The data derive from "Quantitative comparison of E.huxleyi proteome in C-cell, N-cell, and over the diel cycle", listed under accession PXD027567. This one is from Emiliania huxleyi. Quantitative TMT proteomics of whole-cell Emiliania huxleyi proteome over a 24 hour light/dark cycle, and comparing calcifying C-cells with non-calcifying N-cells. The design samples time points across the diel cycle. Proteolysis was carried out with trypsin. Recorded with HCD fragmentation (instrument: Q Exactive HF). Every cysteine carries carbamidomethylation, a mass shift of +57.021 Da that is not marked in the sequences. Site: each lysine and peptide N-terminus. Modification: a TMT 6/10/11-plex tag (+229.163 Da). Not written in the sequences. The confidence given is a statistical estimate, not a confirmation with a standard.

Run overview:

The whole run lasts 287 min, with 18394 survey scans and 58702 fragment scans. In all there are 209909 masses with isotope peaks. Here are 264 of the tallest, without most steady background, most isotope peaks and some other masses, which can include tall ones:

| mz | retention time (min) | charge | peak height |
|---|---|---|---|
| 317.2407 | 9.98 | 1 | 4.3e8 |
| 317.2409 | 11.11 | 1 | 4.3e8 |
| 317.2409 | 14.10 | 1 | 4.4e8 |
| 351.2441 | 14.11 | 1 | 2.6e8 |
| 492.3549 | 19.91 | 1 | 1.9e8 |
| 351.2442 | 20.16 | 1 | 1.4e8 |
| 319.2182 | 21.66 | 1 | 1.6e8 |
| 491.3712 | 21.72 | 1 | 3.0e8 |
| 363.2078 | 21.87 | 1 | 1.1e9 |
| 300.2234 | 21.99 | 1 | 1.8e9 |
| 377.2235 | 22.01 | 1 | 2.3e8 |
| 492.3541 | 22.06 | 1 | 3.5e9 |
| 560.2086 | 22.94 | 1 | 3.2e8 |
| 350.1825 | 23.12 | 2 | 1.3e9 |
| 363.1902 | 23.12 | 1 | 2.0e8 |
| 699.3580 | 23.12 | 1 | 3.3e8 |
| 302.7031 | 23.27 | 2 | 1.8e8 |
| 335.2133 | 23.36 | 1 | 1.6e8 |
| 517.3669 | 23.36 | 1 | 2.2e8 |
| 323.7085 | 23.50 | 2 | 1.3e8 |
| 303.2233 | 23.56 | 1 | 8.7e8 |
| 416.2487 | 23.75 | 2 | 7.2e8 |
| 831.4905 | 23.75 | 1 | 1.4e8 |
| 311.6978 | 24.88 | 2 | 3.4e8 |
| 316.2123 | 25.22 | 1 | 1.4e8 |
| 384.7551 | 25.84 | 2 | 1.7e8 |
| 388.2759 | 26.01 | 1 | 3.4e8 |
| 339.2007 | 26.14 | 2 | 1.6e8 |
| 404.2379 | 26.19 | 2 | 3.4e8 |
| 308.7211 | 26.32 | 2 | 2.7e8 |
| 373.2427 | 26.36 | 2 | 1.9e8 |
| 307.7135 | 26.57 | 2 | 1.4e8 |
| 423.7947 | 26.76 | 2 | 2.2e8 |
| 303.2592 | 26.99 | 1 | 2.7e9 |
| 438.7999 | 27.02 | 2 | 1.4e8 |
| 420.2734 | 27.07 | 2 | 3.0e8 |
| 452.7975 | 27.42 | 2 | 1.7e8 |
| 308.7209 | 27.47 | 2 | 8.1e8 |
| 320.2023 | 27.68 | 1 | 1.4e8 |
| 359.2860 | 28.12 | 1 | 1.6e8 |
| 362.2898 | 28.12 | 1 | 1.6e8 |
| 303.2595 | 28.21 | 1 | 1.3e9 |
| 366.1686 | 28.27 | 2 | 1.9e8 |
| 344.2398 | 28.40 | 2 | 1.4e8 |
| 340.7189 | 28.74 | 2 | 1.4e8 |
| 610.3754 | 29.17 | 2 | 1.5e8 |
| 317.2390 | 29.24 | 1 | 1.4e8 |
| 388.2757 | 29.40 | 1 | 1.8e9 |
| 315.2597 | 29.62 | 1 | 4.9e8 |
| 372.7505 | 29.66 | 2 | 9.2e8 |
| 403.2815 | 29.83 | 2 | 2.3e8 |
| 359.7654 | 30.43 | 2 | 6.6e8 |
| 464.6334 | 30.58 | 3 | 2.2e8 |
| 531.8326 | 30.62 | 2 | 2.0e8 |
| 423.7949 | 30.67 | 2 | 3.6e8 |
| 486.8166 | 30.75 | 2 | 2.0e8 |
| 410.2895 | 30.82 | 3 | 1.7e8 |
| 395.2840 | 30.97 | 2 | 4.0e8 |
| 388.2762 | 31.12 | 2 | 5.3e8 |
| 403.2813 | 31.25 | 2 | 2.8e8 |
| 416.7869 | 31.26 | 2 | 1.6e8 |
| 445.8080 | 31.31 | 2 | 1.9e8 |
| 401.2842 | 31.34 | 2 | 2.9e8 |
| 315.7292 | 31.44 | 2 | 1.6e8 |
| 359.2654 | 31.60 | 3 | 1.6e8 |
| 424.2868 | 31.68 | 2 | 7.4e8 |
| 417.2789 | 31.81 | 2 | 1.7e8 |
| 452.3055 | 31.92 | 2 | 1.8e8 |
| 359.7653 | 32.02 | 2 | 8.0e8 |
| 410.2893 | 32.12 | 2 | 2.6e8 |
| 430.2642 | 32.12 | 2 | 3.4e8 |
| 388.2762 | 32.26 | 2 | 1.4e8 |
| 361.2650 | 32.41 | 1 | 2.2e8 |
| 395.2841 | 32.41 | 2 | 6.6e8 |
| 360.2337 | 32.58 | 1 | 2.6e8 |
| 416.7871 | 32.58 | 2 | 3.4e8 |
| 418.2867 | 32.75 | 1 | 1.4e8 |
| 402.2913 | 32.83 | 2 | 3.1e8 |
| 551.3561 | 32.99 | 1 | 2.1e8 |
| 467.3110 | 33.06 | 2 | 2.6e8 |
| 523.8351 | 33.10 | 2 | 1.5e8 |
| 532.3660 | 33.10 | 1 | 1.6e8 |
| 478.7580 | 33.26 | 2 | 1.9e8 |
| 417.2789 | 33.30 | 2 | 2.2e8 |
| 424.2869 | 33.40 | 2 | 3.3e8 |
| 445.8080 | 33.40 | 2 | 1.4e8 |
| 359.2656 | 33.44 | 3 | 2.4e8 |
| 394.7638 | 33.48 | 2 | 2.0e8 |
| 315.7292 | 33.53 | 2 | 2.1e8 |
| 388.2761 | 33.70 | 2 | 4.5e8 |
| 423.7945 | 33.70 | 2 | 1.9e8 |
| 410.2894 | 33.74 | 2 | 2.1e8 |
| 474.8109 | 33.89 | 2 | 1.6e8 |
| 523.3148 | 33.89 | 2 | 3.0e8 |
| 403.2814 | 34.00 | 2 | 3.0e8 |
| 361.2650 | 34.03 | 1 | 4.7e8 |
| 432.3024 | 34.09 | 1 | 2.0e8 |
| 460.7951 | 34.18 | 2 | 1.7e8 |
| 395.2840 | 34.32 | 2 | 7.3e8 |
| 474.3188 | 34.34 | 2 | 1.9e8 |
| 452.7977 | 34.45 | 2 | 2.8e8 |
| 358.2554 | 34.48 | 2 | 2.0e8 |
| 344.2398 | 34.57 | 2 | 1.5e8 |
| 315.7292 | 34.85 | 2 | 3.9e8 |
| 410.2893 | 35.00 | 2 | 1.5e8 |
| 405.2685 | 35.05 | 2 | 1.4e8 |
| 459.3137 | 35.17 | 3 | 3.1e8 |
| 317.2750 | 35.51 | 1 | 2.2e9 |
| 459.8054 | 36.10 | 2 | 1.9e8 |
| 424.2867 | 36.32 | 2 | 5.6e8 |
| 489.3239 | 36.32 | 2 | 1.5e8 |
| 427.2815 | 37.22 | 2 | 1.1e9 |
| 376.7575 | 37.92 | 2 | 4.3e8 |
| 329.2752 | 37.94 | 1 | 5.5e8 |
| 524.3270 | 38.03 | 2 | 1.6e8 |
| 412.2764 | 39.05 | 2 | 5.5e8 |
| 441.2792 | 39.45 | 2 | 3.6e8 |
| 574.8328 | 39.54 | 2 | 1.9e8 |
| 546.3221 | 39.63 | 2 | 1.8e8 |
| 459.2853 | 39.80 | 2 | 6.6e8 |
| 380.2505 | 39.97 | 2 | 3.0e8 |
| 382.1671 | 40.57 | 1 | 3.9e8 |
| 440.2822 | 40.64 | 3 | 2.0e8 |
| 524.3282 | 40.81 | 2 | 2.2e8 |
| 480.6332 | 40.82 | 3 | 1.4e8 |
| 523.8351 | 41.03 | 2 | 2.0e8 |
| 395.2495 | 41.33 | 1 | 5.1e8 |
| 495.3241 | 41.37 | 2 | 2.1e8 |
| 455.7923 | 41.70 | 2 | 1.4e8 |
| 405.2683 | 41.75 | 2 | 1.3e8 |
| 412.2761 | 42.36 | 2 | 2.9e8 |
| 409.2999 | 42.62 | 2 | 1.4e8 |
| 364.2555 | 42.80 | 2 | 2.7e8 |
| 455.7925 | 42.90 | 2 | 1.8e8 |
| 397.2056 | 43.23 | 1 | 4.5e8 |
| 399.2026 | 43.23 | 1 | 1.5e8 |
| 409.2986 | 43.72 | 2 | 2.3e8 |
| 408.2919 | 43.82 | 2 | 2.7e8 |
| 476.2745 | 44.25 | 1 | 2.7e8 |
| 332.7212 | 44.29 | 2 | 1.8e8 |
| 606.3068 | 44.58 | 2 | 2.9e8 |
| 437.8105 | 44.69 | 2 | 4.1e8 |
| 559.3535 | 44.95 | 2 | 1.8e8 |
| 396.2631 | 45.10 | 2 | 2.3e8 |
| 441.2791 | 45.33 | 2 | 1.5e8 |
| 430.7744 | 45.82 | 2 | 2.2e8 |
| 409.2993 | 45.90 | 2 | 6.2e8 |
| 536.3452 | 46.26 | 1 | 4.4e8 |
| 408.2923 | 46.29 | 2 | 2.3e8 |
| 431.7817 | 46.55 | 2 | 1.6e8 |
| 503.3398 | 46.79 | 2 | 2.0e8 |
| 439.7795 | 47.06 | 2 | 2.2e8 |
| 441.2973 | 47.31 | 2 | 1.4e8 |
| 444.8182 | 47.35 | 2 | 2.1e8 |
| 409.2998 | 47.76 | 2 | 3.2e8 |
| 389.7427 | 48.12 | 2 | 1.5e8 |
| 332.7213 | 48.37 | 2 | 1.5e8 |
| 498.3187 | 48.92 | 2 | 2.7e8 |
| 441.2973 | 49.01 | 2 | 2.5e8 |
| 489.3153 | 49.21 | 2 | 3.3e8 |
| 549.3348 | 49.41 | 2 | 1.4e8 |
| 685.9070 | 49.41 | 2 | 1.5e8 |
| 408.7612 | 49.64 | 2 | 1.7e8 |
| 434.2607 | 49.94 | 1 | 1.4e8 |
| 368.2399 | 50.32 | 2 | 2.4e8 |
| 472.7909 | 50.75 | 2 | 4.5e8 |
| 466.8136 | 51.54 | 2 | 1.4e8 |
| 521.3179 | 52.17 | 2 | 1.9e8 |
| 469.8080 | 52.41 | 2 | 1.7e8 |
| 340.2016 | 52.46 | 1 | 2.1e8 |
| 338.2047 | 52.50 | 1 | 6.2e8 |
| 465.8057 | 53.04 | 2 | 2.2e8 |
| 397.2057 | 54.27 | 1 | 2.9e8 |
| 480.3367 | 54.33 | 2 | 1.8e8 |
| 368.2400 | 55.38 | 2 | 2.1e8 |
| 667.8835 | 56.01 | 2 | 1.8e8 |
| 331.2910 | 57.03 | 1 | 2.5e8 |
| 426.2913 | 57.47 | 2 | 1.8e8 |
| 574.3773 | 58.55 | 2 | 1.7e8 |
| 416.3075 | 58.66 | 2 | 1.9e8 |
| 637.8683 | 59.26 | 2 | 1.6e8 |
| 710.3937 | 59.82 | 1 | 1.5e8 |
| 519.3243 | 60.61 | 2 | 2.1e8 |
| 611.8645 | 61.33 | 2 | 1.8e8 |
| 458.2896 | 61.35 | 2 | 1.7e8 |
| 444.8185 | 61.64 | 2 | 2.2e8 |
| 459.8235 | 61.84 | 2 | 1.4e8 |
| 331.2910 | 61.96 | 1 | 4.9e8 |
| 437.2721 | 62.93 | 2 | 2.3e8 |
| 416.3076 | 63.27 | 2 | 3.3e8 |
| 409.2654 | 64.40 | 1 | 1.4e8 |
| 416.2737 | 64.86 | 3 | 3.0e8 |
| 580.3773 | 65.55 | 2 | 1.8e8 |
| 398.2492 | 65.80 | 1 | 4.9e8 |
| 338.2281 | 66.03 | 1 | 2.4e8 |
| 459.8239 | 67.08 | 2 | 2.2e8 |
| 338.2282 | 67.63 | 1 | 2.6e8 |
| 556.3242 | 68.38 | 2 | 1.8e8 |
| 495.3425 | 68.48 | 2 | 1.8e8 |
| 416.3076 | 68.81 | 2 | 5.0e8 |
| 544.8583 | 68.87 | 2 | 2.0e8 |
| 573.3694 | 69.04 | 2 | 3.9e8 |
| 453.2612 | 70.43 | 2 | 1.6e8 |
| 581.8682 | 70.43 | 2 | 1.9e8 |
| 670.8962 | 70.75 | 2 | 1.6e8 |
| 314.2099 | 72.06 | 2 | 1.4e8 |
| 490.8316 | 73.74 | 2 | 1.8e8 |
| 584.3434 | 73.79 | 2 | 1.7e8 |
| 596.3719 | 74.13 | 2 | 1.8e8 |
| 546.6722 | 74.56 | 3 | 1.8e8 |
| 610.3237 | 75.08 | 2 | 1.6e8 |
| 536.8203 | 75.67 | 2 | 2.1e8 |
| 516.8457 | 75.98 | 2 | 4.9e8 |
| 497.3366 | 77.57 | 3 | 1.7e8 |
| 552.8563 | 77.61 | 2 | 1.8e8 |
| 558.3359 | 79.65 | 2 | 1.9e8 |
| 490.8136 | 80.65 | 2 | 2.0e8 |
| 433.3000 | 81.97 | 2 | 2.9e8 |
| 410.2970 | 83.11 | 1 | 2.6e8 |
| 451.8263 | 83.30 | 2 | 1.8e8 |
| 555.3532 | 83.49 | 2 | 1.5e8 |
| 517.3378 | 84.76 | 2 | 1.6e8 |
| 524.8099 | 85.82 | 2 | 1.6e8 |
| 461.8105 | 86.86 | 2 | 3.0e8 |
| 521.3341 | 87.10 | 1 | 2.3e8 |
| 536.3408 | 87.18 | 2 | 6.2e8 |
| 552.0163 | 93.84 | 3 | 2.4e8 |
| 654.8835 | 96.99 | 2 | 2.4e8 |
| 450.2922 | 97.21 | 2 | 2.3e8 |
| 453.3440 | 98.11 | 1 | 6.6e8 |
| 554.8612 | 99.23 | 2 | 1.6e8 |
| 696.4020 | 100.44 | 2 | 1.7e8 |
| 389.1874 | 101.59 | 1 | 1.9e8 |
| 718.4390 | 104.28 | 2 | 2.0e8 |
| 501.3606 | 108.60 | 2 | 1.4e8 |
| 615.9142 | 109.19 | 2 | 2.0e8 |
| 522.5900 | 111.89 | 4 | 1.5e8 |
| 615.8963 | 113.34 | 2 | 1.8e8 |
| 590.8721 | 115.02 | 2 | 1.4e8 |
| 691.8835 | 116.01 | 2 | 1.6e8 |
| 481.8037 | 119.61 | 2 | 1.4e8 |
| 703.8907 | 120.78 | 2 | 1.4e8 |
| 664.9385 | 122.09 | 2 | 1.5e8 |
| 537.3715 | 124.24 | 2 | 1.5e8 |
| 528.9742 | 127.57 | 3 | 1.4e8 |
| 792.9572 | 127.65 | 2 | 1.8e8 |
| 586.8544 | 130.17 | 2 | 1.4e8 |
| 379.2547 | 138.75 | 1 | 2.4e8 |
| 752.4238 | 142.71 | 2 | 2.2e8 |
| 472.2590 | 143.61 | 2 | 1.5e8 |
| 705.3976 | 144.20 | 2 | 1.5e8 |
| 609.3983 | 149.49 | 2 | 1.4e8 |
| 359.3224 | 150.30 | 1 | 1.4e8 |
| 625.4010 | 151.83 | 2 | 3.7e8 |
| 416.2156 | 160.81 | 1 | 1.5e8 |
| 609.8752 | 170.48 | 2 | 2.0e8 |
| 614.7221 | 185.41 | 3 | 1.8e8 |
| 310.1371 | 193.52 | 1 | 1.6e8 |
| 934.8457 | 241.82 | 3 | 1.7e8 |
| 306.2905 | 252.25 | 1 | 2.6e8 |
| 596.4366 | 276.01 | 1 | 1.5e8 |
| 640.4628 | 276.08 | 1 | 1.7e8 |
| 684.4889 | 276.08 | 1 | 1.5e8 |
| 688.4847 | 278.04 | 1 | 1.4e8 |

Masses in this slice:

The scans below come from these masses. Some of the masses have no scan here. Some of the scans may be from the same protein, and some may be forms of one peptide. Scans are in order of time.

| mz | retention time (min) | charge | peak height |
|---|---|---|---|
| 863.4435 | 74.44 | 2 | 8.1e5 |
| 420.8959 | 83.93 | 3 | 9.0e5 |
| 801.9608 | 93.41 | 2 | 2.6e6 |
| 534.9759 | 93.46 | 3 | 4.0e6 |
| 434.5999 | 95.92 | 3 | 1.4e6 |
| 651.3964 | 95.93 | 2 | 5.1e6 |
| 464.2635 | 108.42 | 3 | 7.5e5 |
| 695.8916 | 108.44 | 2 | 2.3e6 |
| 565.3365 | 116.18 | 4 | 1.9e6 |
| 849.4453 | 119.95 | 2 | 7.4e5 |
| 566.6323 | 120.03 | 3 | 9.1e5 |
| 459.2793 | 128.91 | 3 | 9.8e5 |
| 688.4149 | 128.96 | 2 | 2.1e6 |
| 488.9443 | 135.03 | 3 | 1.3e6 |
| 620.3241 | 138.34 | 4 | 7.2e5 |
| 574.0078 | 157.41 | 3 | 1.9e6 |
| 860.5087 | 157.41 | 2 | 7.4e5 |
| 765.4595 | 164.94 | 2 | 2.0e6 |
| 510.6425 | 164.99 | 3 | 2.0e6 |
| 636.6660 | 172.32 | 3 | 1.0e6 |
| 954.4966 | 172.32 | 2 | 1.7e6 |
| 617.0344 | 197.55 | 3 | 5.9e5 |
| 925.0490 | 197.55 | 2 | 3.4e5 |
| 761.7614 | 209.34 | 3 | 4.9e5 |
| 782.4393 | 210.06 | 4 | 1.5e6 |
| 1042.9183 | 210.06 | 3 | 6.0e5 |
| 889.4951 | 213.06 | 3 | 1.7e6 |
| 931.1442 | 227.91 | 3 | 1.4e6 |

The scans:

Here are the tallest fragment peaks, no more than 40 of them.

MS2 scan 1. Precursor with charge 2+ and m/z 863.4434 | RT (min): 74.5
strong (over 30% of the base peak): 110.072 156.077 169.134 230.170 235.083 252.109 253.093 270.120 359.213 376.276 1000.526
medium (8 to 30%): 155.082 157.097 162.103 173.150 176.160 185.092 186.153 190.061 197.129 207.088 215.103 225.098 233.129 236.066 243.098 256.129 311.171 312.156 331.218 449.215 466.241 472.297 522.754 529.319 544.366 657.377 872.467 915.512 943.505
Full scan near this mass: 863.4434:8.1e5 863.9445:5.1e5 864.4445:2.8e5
Identified fragments:
ion	m/z
imm H	110.072
int. GP	155.082
y1	156.077
int. PV-CO	169.134
int. PV	197.129
whole tag	230.170
y2-H2O	252.109
y2-NH3	253.093
y2	270.120
int. PVN	311.171
a1	331.218
b1	359.213
y4-NH3	449.215
y4	466.241
b2	472.297
b3	529.319
b4	657.377
b7	872.467
a8	915.512
b8	943.505
b9	1000.526
Proposed sequence: EIGQTGGAGPYPVNH
Match confidence: 99%
Next best: none close

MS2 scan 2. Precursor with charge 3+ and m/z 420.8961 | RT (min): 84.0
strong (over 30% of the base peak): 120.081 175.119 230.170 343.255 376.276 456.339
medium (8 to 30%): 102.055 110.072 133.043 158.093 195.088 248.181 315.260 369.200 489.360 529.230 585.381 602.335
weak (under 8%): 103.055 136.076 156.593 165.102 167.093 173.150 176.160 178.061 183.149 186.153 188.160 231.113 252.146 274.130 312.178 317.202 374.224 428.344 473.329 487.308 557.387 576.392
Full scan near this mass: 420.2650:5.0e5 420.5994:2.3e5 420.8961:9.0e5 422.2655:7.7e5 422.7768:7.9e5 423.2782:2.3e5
Identified fragments:
ion	m/z
imm E	102.055
imm H	110.072
imm F	120.081
imm C(cam)	133.043
y2 2+	156.593
y1-NH3	158.093
int. GH-CO	167.093
y1	175.119
int. GH	195.088
whole tag	230.170
y2	312.178
a1	315.260
b1	343.255
y3	369.200
a2	428.344
b2	456.339
y4	529.230
a3	557.387
b3	585.381
Proposed sequence: LLEFCGHR
Match confidence: 99%
Next best: none close

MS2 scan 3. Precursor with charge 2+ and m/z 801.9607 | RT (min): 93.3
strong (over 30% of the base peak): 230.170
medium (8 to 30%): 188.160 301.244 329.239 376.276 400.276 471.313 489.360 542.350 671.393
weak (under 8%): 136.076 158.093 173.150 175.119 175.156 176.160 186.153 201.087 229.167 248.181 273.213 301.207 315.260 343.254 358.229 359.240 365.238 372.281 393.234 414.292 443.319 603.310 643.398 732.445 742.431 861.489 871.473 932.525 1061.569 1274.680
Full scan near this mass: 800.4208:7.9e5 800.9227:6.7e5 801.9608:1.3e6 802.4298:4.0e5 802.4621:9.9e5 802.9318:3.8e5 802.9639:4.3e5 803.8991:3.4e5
Identified fragments:
ion	m/z
int. AE	201.087
whole tag	230.170
a1	301.244
b1	329.239
a2	372.281
y1	376.276
b2	400.276
a3	443.319
b3	471.313
y2	489.360
b4	542.350
a5	643.398
b5	671.393
y5	732.445
b6	742.431
y6	861.489
b7	871.473
y7	932.525
y8	1061.569
y11	1274.680
Proposed sequence: VAAAEAEGGELK
Match confidence: 99%
Next best: none close

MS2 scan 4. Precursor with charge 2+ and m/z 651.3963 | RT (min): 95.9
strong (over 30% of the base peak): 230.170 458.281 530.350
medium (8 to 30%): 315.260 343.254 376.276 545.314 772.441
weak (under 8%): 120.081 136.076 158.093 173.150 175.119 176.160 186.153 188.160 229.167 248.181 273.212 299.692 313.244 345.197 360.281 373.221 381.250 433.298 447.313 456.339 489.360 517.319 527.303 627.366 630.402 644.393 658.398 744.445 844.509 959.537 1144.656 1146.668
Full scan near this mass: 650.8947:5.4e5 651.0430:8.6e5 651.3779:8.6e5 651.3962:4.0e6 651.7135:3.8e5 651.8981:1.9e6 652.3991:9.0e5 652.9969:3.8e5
Identified fragments:
ion	m/z
whole tag	230.170
a1	315.260
b1	343.254
y1	376.276
y2	433.298
b2	458.281
a3	517.319
b3-H2O	527.303
y3	530.350
b3	545.314
y4-NH3	627.366
a4	630.402
y4	644.393
b4	658.398
a5	744.445
b5	772.441
y6	844.509
y7	959.537
Proposed sequence: LDSINPGK
Match confidence: 99%
Next best: none close

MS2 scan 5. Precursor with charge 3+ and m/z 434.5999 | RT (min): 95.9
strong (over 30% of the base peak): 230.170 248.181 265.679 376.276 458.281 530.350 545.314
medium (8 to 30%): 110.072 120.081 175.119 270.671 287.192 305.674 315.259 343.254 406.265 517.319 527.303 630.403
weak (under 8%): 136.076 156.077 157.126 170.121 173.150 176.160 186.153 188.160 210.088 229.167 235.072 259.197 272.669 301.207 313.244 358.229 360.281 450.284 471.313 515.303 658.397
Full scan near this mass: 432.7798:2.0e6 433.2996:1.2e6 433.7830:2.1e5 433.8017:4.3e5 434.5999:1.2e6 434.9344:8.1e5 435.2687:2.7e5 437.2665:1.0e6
Same neutral mass as scan 4, in a different charge state and at about the same time. Shared peaks include scan 4's b1, b2, b3, b4, y1 and y3.
Identified fragments:
ion	m/z
whole tag	230.170
y3 2+	265.679
a1	315.259
b1	343.254
y1	376.276
b2	458.281
a3	517.319
b3-H2O	527.303
y3	530.350
b3	545.314
a4	630.403
b4	658.397
Proposed sequence: LDSINPGK
Match confidence: 98%
Next best: none close

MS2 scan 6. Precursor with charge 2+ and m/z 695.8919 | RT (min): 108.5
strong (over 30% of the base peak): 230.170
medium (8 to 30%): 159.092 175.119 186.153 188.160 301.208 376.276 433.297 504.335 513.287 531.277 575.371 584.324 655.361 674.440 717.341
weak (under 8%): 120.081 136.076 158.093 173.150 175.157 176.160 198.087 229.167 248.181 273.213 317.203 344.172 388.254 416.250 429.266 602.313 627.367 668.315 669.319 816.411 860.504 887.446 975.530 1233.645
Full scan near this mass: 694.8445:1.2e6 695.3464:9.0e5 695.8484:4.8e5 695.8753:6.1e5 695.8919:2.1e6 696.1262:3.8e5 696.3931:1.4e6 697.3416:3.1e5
Identified fragments:
ion	m/z
imm W	159.092
whole tag	230.170
y1	376.276
a1	388.254
b1	416.250
y2	433.297
y3	504.335
b2	531.277
y4	575.371
b3	602.313
y5	674.440
b4	717.341
b5	816.411
y7	860.504
b6	887.446
y8	975.530
Proposed sequence: WDADVAAGK
Match confidence: 99%
Next best: none close

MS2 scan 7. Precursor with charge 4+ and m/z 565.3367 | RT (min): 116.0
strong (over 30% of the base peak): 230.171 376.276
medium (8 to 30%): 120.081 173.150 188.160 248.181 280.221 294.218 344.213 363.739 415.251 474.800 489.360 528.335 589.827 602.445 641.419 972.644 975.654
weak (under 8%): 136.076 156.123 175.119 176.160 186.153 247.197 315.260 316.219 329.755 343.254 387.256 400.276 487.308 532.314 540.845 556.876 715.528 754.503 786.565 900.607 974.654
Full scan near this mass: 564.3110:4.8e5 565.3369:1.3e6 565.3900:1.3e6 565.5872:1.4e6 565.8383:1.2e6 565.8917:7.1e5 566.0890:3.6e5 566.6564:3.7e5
Identified fragments:
ion	m/z
imm F	120.081
whole tag	230.171
b1 2+	294.218
y1	376.276
b4 2+	474.800
b5 2+	532.314
y5 2+	540.845
b6 2+	589.827
y2-H2O	715.528
Proposed sequence: KVFDDDEAFKK
Match confidence: 99%
Next best: none close

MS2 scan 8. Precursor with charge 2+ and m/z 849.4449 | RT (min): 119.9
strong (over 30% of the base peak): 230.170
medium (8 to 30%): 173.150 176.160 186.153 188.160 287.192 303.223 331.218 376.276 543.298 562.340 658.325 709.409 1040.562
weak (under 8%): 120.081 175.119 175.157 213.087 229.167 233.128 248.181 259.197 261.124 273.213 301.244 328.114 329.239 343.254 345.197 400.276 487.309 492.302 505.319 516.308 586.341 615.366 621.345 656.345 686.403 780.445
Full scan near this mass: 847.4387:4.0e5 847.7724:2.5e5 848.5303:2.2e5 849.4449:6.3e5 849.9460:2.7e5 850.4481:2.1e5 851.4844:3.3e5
Identified fragments:
ion	m/z
imm F	120.081
int. PD	213.087
whole tag	230.170
int. PY-CO	233.128
int. PY	261.124
a1	303.223
int. PDD	328.114
b1	331.218
y1	376.276
a2	400.276
y2-H2O	487.309
y2	505.319
b3	543.298
y3	562.340
b4	658.325
y4	709.409
y5	780.445
y7	1040.562
Proposed sequence: TPDDPYAFGEK
Match confidence: 99%
Next best: none close

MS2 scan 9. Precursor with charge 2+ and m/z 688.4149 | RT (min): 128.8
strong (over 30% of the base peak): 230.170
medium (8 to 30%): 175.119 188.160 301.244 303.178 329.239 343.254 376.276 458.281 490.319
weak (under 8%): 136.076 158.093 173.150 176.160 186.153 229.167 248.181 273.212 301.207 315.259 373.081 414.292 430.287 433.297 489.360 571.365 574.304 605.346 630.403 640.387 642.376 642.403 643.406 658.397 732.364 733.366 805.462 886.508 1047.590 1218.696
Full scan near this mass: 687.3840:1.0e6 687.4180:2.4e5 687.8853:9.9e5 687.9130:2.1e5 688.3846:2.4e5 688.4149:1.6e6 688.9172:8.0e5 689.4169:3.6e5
Identified fragments:
ion	m/z
whole tag	230.170
a1	301.244
y4 2+	303.178
b1	329.239
y1	376.276
a2	430.287
y2	433.297
b2	458.281
y3	490.319
b3	571.365
y4	605.346
a4	630.403
b4-H2O	640.387
b4	658.397
y6	805.462
b6	886.508
y8	1047.590
Proposed sequence: VELSLDGGK
Match confidence: 99%
Next best: none close

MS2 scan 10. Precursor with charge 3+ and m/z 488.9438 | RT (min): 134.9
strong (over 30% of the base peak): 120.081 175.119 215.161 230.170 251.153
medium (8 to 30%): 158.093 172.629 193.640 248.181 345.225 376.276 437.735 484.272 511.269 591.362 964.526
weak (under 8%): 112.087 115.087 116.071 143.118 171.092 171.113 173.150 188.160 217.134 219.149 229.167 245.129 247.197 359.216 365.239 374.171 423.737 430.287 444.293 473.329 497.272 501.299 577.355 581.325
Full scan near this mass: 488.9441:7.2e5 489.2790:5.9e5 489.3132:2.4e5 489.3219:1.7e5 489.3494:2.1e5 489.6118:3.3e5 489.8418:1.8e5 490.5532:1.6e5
Identified fragments:
ion	m/z
imm R-NH3	112.087
imm F	120.081
int. VA-CO	143.118
y1-NH3	158.093
int. VA	171.113
y1	175.119
b1 2+	193.640
int. PF-CO	217.134
whole tag	230.170
int. PF	245.129
b2 2+	251.153
y3	345.225
int. PFE	374.171
b5 2+	437.735
y4	444.293
b2-NH3	484.272
b2	501.299
b6 2+	511.269
b3-NH3	581.325
y5	591.362
y8	964.526
Proposed sequence: RDPFEFVAVR
Match confidence: 99%
Next best: none close

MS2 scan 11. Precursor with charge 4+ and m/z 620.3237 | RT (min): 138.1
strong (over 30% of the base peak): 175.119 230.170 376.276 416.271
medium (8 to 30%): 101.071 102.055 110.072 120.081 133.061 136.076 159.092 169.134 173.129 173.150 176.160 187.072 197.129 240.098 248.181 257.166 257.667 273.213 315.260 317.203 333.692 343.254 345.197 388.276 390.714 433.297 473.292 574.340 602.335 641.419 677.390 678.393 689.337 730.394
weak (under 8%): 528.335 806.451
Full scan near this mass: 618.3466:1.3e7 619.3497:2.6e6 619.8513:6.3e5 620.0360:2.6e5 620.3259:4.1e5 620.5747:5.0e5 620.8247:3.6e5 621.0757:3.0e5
Identified fragments:
ion	m/z
imm Q	101.071
imm E	102.055
imm H	110.072
imm W	159.092
y1	175.119
whole tag	230.170
b1	317.203
a2	388.276
b2	416.271
b3	473.292
a4	574.340
b4	602.335
y6	689.337
b5	730.394
Proposed sequence: SVGEQLAEQLRPHDGAWAER
Match confidence: 90%
Next best: none close

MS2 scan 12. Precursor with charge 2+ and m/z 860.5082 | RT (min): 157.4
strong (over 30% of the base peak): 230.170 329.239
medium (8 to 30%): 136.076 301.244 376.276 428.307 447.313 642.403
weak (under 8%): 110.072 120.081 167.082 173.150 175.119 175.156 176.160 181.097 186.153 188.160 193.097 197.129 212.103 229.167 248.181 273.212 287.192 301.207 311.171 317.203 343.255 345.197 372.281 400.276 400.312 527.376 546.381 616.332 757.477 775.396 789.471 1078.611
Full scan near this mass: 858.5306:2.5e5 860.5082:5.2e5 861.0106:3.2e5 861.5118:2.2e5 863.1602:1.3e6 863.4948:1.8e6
Identified fragments:
ion	m/z
imm F	120.081
int. PN	212.103
whole tag	230.170
a1	301.244
int. PNV	311.171
b1	329.239
y1	376.276
a2	400.312
b2	428.307
y2	447.313
b3	527.376
y3	546.381
b4	642.403
y5	757.477
b5	789.471
y8	1078.611
Proposed sequence: VVVDFSSPNVAK
Match confidence: 99%
Next best: none close

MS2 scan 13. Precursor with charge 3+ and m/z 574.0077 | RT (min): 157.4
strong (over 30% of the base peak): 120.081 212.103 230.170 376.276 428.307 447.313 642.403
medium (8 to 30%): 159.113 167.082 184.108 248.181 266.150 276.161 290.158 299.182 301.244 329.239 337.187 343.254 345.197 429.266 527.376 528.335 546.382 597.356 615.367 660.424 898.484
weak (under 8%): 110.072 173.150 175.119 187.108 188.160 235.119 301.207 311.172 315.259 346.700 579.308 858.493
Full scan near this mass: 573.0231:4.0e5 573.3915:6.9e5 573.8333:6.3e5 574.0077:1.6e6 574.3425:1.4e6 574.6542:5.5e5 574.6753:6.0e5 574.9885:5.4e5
The same neutral mass as scan 12, at another charge and at about the same time. The peaks in common include that scan's b1, b2, b3, b4, y1, y2 and y3.
Identified fragments:
ion	m/z
imm F	120.081
int. PN-CO	184.108
int. PN	212.103
whole tag	230.170
a1	301.244
int. PNV	311.172
b1	329.239
y1	376.276
b2	428.307
y2	447.313
b3	527.376
y3	546.382
b4	642.403
y4	660.424
b6-H2O	858.493
Proposed sequence: VVVDFSSPNVAK
Match confidence: 99%
Next best: none close

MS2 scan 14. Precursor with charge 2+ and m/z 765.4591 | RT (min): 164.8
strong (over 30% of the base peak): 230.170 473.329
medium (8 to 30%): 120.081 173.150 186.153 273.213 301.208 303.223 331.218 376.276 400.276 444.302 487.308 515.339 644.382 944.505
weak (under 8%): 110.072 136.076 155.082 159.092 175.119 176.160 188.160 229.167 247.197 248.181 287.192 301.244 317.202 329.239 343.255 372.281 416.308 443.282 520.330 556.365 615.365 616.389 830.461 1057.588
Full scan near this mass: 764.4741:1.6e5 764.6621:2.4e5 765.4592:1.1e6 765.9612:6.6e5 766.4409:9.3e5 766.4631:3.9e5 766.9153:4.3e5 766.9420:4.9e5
Identified fragments:
ion	m/z
imm W	159.092
whole tag	230.170
a1	303.223
b1	331.218
y1	376.276
a2	416.308
b2	444.302
y2	473.329
b3	515.339
a4	616.389
b4	644.382
b5	830.461
b6	944.505
b7	1057.588
Proposed sequence: TLAEWNIPK
Match confidence: 99%
Next best: none close

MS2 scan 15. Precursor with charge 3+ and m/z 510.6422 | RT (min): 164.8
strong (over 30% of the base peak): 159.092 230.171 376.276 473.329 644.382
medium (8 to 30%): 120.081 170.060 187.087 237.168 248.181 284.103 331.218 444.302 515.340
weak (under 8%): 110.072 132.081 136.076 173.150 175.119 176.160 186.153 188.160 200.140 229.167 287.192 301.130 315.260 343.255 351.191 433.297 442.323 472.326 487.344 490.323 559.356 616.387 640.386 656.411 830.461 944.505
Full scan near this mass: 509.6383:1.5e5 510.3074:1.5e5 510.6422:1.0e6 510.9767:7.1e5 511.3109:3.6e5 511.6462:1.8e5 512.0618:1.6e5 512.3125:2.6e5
The same neutral mass as scan 14, in a different charge state and at about the same time. Shared peaks include scan 14's b1, b2, b3, b4, b5, b6, y1 and y2.
Identified fragments:
ion	m/z
imm W	159.092
whole tag	230.171
y2 2+	237.168
int. WN	301.130
b1	331.218
y1	376.276
b2	444.302
y2	473.329
a3	487.344
b3	515.340
a4	616.387
b4	644.382
b5	830.461
b6	944.505
Proposed sequence: TLAEWNIPK
Match confidence: 99%
Next best: none close

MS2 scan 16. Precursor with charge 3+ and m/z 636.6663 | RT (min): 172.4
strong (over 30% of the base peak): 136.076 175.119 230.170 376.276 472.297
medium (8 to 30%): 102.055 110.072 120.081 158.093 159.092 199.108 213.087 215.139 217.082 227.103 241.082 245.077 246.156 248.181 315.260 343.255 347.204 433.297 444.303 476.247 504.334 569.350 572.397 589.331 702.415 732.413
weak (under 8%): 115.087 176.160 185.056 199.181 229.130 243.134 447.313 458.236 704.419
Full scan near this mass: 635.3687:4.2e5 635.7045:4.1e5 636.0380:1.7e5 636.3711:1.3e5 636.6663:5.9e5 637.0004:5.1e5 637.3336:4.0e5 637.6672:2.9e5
Identified fragments:
ion	m/z
imm E	102.055
imm Y	136.076
y1-NH3	158.093
y1	175.119
int. EP-CO	199.108
int. EL-CO	215.139
int. TD	217.082
int. EP	227.103
y2-NH3	229.130
whole tag	230.170
int. EL	243.134
int. DE	245.077
y2	246.156
a1	315.260
b1	343.255
y3	347.204
a2	444.303
y4-H2O	458.236
b2	472.297
y4	476.247
b3	569.350
y5	589.331
y6	702.415
a4	704.419
b4	732.413
Proposed sequence: LEPYTDEELLETAR
Match confidence: 99%
Next best: none close

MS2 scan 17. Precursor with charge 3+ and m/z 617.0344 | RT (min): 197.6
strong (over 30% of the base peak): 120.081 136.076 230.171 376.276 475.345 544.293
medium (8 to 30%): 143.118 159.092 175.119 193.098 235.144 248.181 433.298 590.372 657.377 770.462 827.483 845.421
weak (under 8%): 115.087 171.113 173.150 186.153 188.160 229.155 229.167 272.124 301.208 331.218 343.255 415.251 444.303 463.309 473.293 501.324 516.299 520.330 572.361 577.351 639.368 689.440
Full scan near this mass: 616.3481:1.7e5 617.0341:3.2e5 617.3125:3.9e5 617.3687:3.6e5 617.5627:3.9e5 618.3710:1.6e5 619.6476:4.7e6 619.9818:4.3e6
Identified fragments:
ion	m/z
imm Y	136.076
whole tag	230.171
b1	301.208
b2	415.251
y2	475.345
a3	516.299
b3	544.293
y3-H2O	572.361
y3	590.372
b4-H2O	639.368
b4	657.377
y4	689.440
b5	770.462
b6	827.483
Proposed sequence: ANELLGIGYVDKV
Match confidence: 99%
Next best: none close
Another precursor seems to contribute: TIGGGDDAFNTFFSETGSGK (4+), giving y1 376.276, y2 433.298, b2 444.303, b3 501.324, y3 520.330, y4 577.351, b7 845.421

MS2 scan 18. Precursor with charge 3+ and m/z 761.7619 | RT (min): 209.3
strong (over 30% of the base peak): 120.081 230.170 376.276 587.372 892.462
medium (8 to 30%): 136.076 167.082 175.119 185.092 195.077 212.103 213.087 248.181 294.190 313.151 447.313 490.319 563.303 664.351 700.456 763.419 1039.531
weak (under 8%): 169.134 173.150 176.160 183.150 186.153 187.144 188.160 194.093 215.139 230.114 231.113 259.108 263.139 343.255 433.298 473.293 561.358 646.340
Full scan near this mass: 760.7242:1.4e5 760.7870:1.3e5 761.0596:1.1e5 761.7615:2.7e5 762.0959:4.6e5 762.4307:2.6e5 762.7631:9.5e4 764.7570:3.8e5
Identified fragments:
ion	m/z
imm F	120.081
int. TL-CO	187.144
int. PN	212.103
int. TL	215.139
int. TQ	230.114
whole tag	230.170
y3 2+	294.190
y1	376.276
y2-NH3	473.293
y2	490.319
b3	563.303
y3	587.372
b4-H2O	646.340
b4	664.351
y4	700.456
b5	763.419
b6	892.462
b7	1039.531
Proposed sequence: FGETVEFTTQTLLPNK
Match confidence: 99%
Next best: none close

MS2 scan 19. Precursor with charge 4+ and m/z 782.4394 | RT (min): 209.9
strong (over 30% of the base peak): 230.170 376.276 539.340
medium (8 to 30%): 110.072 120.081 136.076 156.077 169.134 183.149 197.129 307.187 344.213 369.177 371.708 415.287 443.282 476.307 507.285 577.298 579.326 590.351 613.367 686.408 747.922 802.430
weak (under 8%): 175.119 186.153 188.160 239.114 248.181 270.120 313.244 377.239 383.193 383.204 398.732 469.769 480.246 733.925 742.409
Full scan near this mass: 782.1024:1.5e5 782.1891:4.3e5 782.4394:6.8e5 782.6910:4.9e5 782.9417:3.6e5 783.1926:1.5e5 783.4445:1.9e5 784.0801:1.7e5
Identified fragments:
ion	m/z
imm F	120.081
imm Y	136.076
whole tag	230.170
b1	344.213
y1	376.276
int. PIGD	383.193
a2	415.287
b2	443.282
int. PPIGD	480.246
y2	539.340
int. PPPIGD	577.298
b3	590.351
y3	686.408
b9 2+	747.922
b5	802.430
Proposed sequence: NVFPDYATKPPPIGDLQQFYK at M+1
Match confidence: 90%
Next best: none close

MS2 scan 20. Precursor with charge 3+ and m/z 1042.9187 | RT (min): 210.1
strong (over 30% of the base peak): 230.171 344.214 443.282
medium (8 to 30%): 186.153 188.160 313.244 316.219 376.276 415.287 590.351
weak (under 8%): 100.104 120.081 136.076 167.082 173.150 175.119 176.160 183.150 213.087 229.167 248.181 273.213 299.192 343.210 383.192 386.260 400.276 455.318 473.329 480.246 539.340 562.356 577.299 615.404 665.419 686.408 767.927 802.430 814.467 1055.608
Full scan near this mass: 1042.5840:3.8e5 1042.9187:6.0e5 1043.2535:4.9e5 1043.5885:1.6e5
Identified fragments:
ion	m/z
imm F	120.081
imm Y	136.076
int. PD	213.087
whole tag	230.171
a1	316.219
b1	344.214
y1	376.276
int. PIGD	383.192
a2	415.287
b2	443.282
int. KP	455.318
int. PPIGD	480.246
y2	539.340
a3	562.356
int. PPPIGD	577.299
b3	590.351
y3	686.408
y11 2+	767.927
b5	802.430
y4	814.467
y6	1055.608
Proposed sequence: NVFPDYATKPPPIGDLQQFYK at M+1
Match confidence: 99%
Next best: none close

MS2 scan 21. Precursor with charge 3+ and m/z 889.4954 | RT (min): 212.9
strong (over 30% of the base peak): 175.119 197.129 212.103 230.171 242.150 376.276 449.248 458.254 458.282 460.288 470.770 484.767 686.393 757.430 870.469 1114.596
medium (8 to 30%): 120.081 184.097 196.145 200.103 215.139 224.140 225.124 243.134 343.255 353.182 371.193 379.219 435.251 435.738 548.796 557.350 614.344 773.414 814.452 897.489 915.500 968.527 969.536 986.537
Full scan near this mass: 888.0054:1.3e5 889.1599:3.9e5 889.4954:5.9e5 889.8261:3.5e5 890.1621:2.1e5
Identified fragments:
ion	m/z
y1	175.119
int. VP	197.129
int. AQ	200.103
int. TL	215.139
int. LE-H2O	225.124
whole tag	230.171
int. QL	242.150
int. LE	243.134
b1	343.255
int. QLE-H2O	353.182
int. QLE	371.193
y8 2+	435.738
b2	458.282
y4	460.288
b3	557.350
b4	686.393
b5	757.430
y7	773.414
b6	814.452
y8	870.469
b7-H2O	897.489
b7	915.500
b8-H2O	968.527
y9	969.536
b8	986.537
b9	1114.596
Proposed sequence: LDVEAGTAQLQLEVVPPTDTLAR at M+1
Match confidence: 99%
Next best: none close

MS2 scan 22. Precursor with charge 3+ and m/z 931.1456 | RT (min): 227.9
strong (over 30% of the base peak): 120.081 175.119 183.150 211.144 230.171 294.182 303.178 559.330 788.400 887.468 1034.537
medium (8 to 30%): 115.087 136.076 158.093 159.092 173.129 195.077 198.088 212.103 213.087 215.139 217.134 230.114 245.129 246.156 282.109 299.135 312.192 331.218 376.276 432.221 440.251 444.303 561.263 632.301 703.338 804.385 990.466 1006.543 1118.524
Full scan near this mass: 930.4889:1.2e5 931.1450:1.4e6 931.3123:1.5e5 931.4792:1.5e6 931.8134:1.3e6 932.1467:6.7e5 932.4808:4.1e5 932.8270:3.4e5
Identified fragments:
ion	m/z
imm F	120.081
y1-NH3	158.093
imm W	159.092
y1	175.119
int. PI-CO	183.150
int. PI	211.144
int. TQ-H2O	212.103
int. IT	215.139
int. FP-CO	217.134
int. TQ	230.114
whole tag	230.171
int. FP	245.129
y2	246.156
int. PIT-H2O	294.182
y3	303.178
int. PIT	312.192
b1	331.218
y4	432.221
int. PITQ	440.251
b2	444.303
b3	559.330
y5	561.263
y6	632.301
y7	703.338
b5	788.400
y8	804.385
b6	887.468
y9	990.466
a7	1006.543
b7	1034.537
y11	1118.524
Proposed sequence: TIDNDVFPITQSLGAWTAAEEGAR
Match confidence: 99%
Next best: none close

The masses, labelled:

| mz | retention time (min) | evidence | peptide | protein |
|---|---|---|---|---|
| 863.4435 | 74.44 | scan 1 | EIGQTGGAGPYPVNH | 16PFK1 |
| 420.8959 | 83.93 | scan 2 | LLEFCGHR | arginine--tRNA ligase (R1CZI2) |
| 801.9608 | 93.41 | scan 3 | VAAAEAEGGELK | ACT domain-containing protein (A0A7S3SBZ2) |
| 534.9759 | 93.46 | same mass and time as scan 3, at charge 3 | VAAAEAEGGELK | ACT domain-containing protein (A0A7S3SBZ2) |
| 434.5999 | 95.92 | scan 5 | LDSINPGK | 16PFK1 |
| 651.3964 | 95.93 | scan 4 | LDSINPGK | 16PFK1 |
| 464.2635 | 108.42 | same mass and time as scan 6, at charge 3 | WDADVAAGK | arginine--tRNA ligase (R1CZI2) |
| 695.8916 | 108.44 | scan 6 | WDADVAAGK | arginine--tRNA ligase (R1CZI2) |
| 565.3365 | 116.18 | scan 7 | KVFDDDEAFKK | arginine--tRNA ligase (R1CZI2) |
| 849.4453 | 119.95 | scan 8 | TPDDPYAFGEK | Uncharacterized protein (A0A7S3W8L7) |
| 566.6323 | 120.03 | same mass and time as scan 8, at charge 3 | TPDDPYAFGEK | Uncharacterized protein (A0A7S3W8L7) |
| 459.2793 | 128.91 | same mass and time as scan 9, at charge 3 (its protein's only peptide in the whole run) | VELSLDGGK | Assimilatory nitrate reductase (C0IR49) (rests on one peptide) |
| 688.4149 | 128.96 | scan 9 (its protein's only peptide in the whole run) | VELSLDGGK | Assimilatory nitrate reductase (C0IR49) (rests on one peptide) |
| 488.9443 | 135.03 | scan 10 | RDPFEFVAVR | Uncharacterized protein (A0A7S3W8L7) |
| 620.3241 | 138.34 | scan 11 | SVGEQLAEQLRPHDGAWAER | ACT domain-containing protein (A0A7S3SBZ2) |
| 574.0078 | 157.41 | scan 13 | VVVDFSSPNVAK | arginine--tRNA ligase (R1CZI2) |
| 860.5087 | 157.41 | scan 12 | VVVDFSSPNVAK | arginine--tRNA ligase (R1CZI2) |
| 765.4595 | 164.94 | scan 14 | TLAEWNIPK | ACT domain-containing protein (A0A7S3SBZ2) |
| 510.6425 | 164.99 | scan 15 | TLAEWNIPK | ACT domain-containing protein (A0A7S3SBZ2) |
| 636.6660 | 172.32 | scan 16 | LEPYTDEELLETAR | arginine--tRNA ligase (R1CZI2) |
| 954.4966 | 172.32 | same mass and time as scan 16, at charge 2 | LEPYTDEELLETAR | arginine--tRNA ligase (R1CZI2) |
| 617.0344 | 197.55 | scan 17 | ANELLGIGYVDKV | arginine--tRNA ligase (R1CZI2) |
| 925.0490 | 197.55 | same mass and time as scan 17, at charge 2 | ANELLGIGYVDKV | arginine--tRNA ligase (R1CZI2) |
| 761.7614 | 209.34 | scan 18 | FGETVEFTTQTLLPNK | arginine--tRNA ligase (R1CZI2) |
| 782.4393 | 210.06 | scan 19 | NVFPDYATKPPPIGDLQQFYK at M+1 | arginine--tRNA ligase (R1CZI2) |
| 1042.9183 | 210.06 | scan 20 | NVFPDYATKPPPIGDLQQFYK at M+1 | arginine--tRNA ligase (R1CZI2) |
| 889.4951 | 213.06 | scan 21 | LDVEAGTAQLQLEVVPPTDTLAR at M+1 | ACT domain-containing protein (A0A7S3SBZ2) |
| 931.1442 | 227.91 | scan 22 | TIDNDVFPITQSLGAWTAAEEGAR | 16PFK1 |

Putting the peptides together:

- Scans 1, 4, 5 and 22: 3 peptides of Pyrophosphate-dependent fructose-1,6-bisphosphatase (16PFK1, R1B8K3). These scans cover residues 168-191, 313-320 and 413-427 of its 427 residues.
- Scans 2, 6, 7, 12, 13, 16, 17, 18, 19 and 20: 8 peptides of arginine--tRNA ligase (EMIHUDRAFT_418599, R1CZI2). These scans cover residues 130-141, 160-167, 190-210, 214-224, 417-439, 542-557 and 602-614 of its 614 residues.
- Scans 3, 11, 14, 15 and 21: 4 peptides of ACT domain-containing protein (EHUX00137_LOCUS17735, A0A7S3SBZ2). These scans cover residues 363-394, 399-421 and 470-478 of its 480 residues.
- Scans 8 and 10: 2 peptides of Uncharacterized protein (EHUX00137_LOCUS11815, A0A7S3W8L7). These scans cover residues 83-93 and 246-255 of its 392 residues.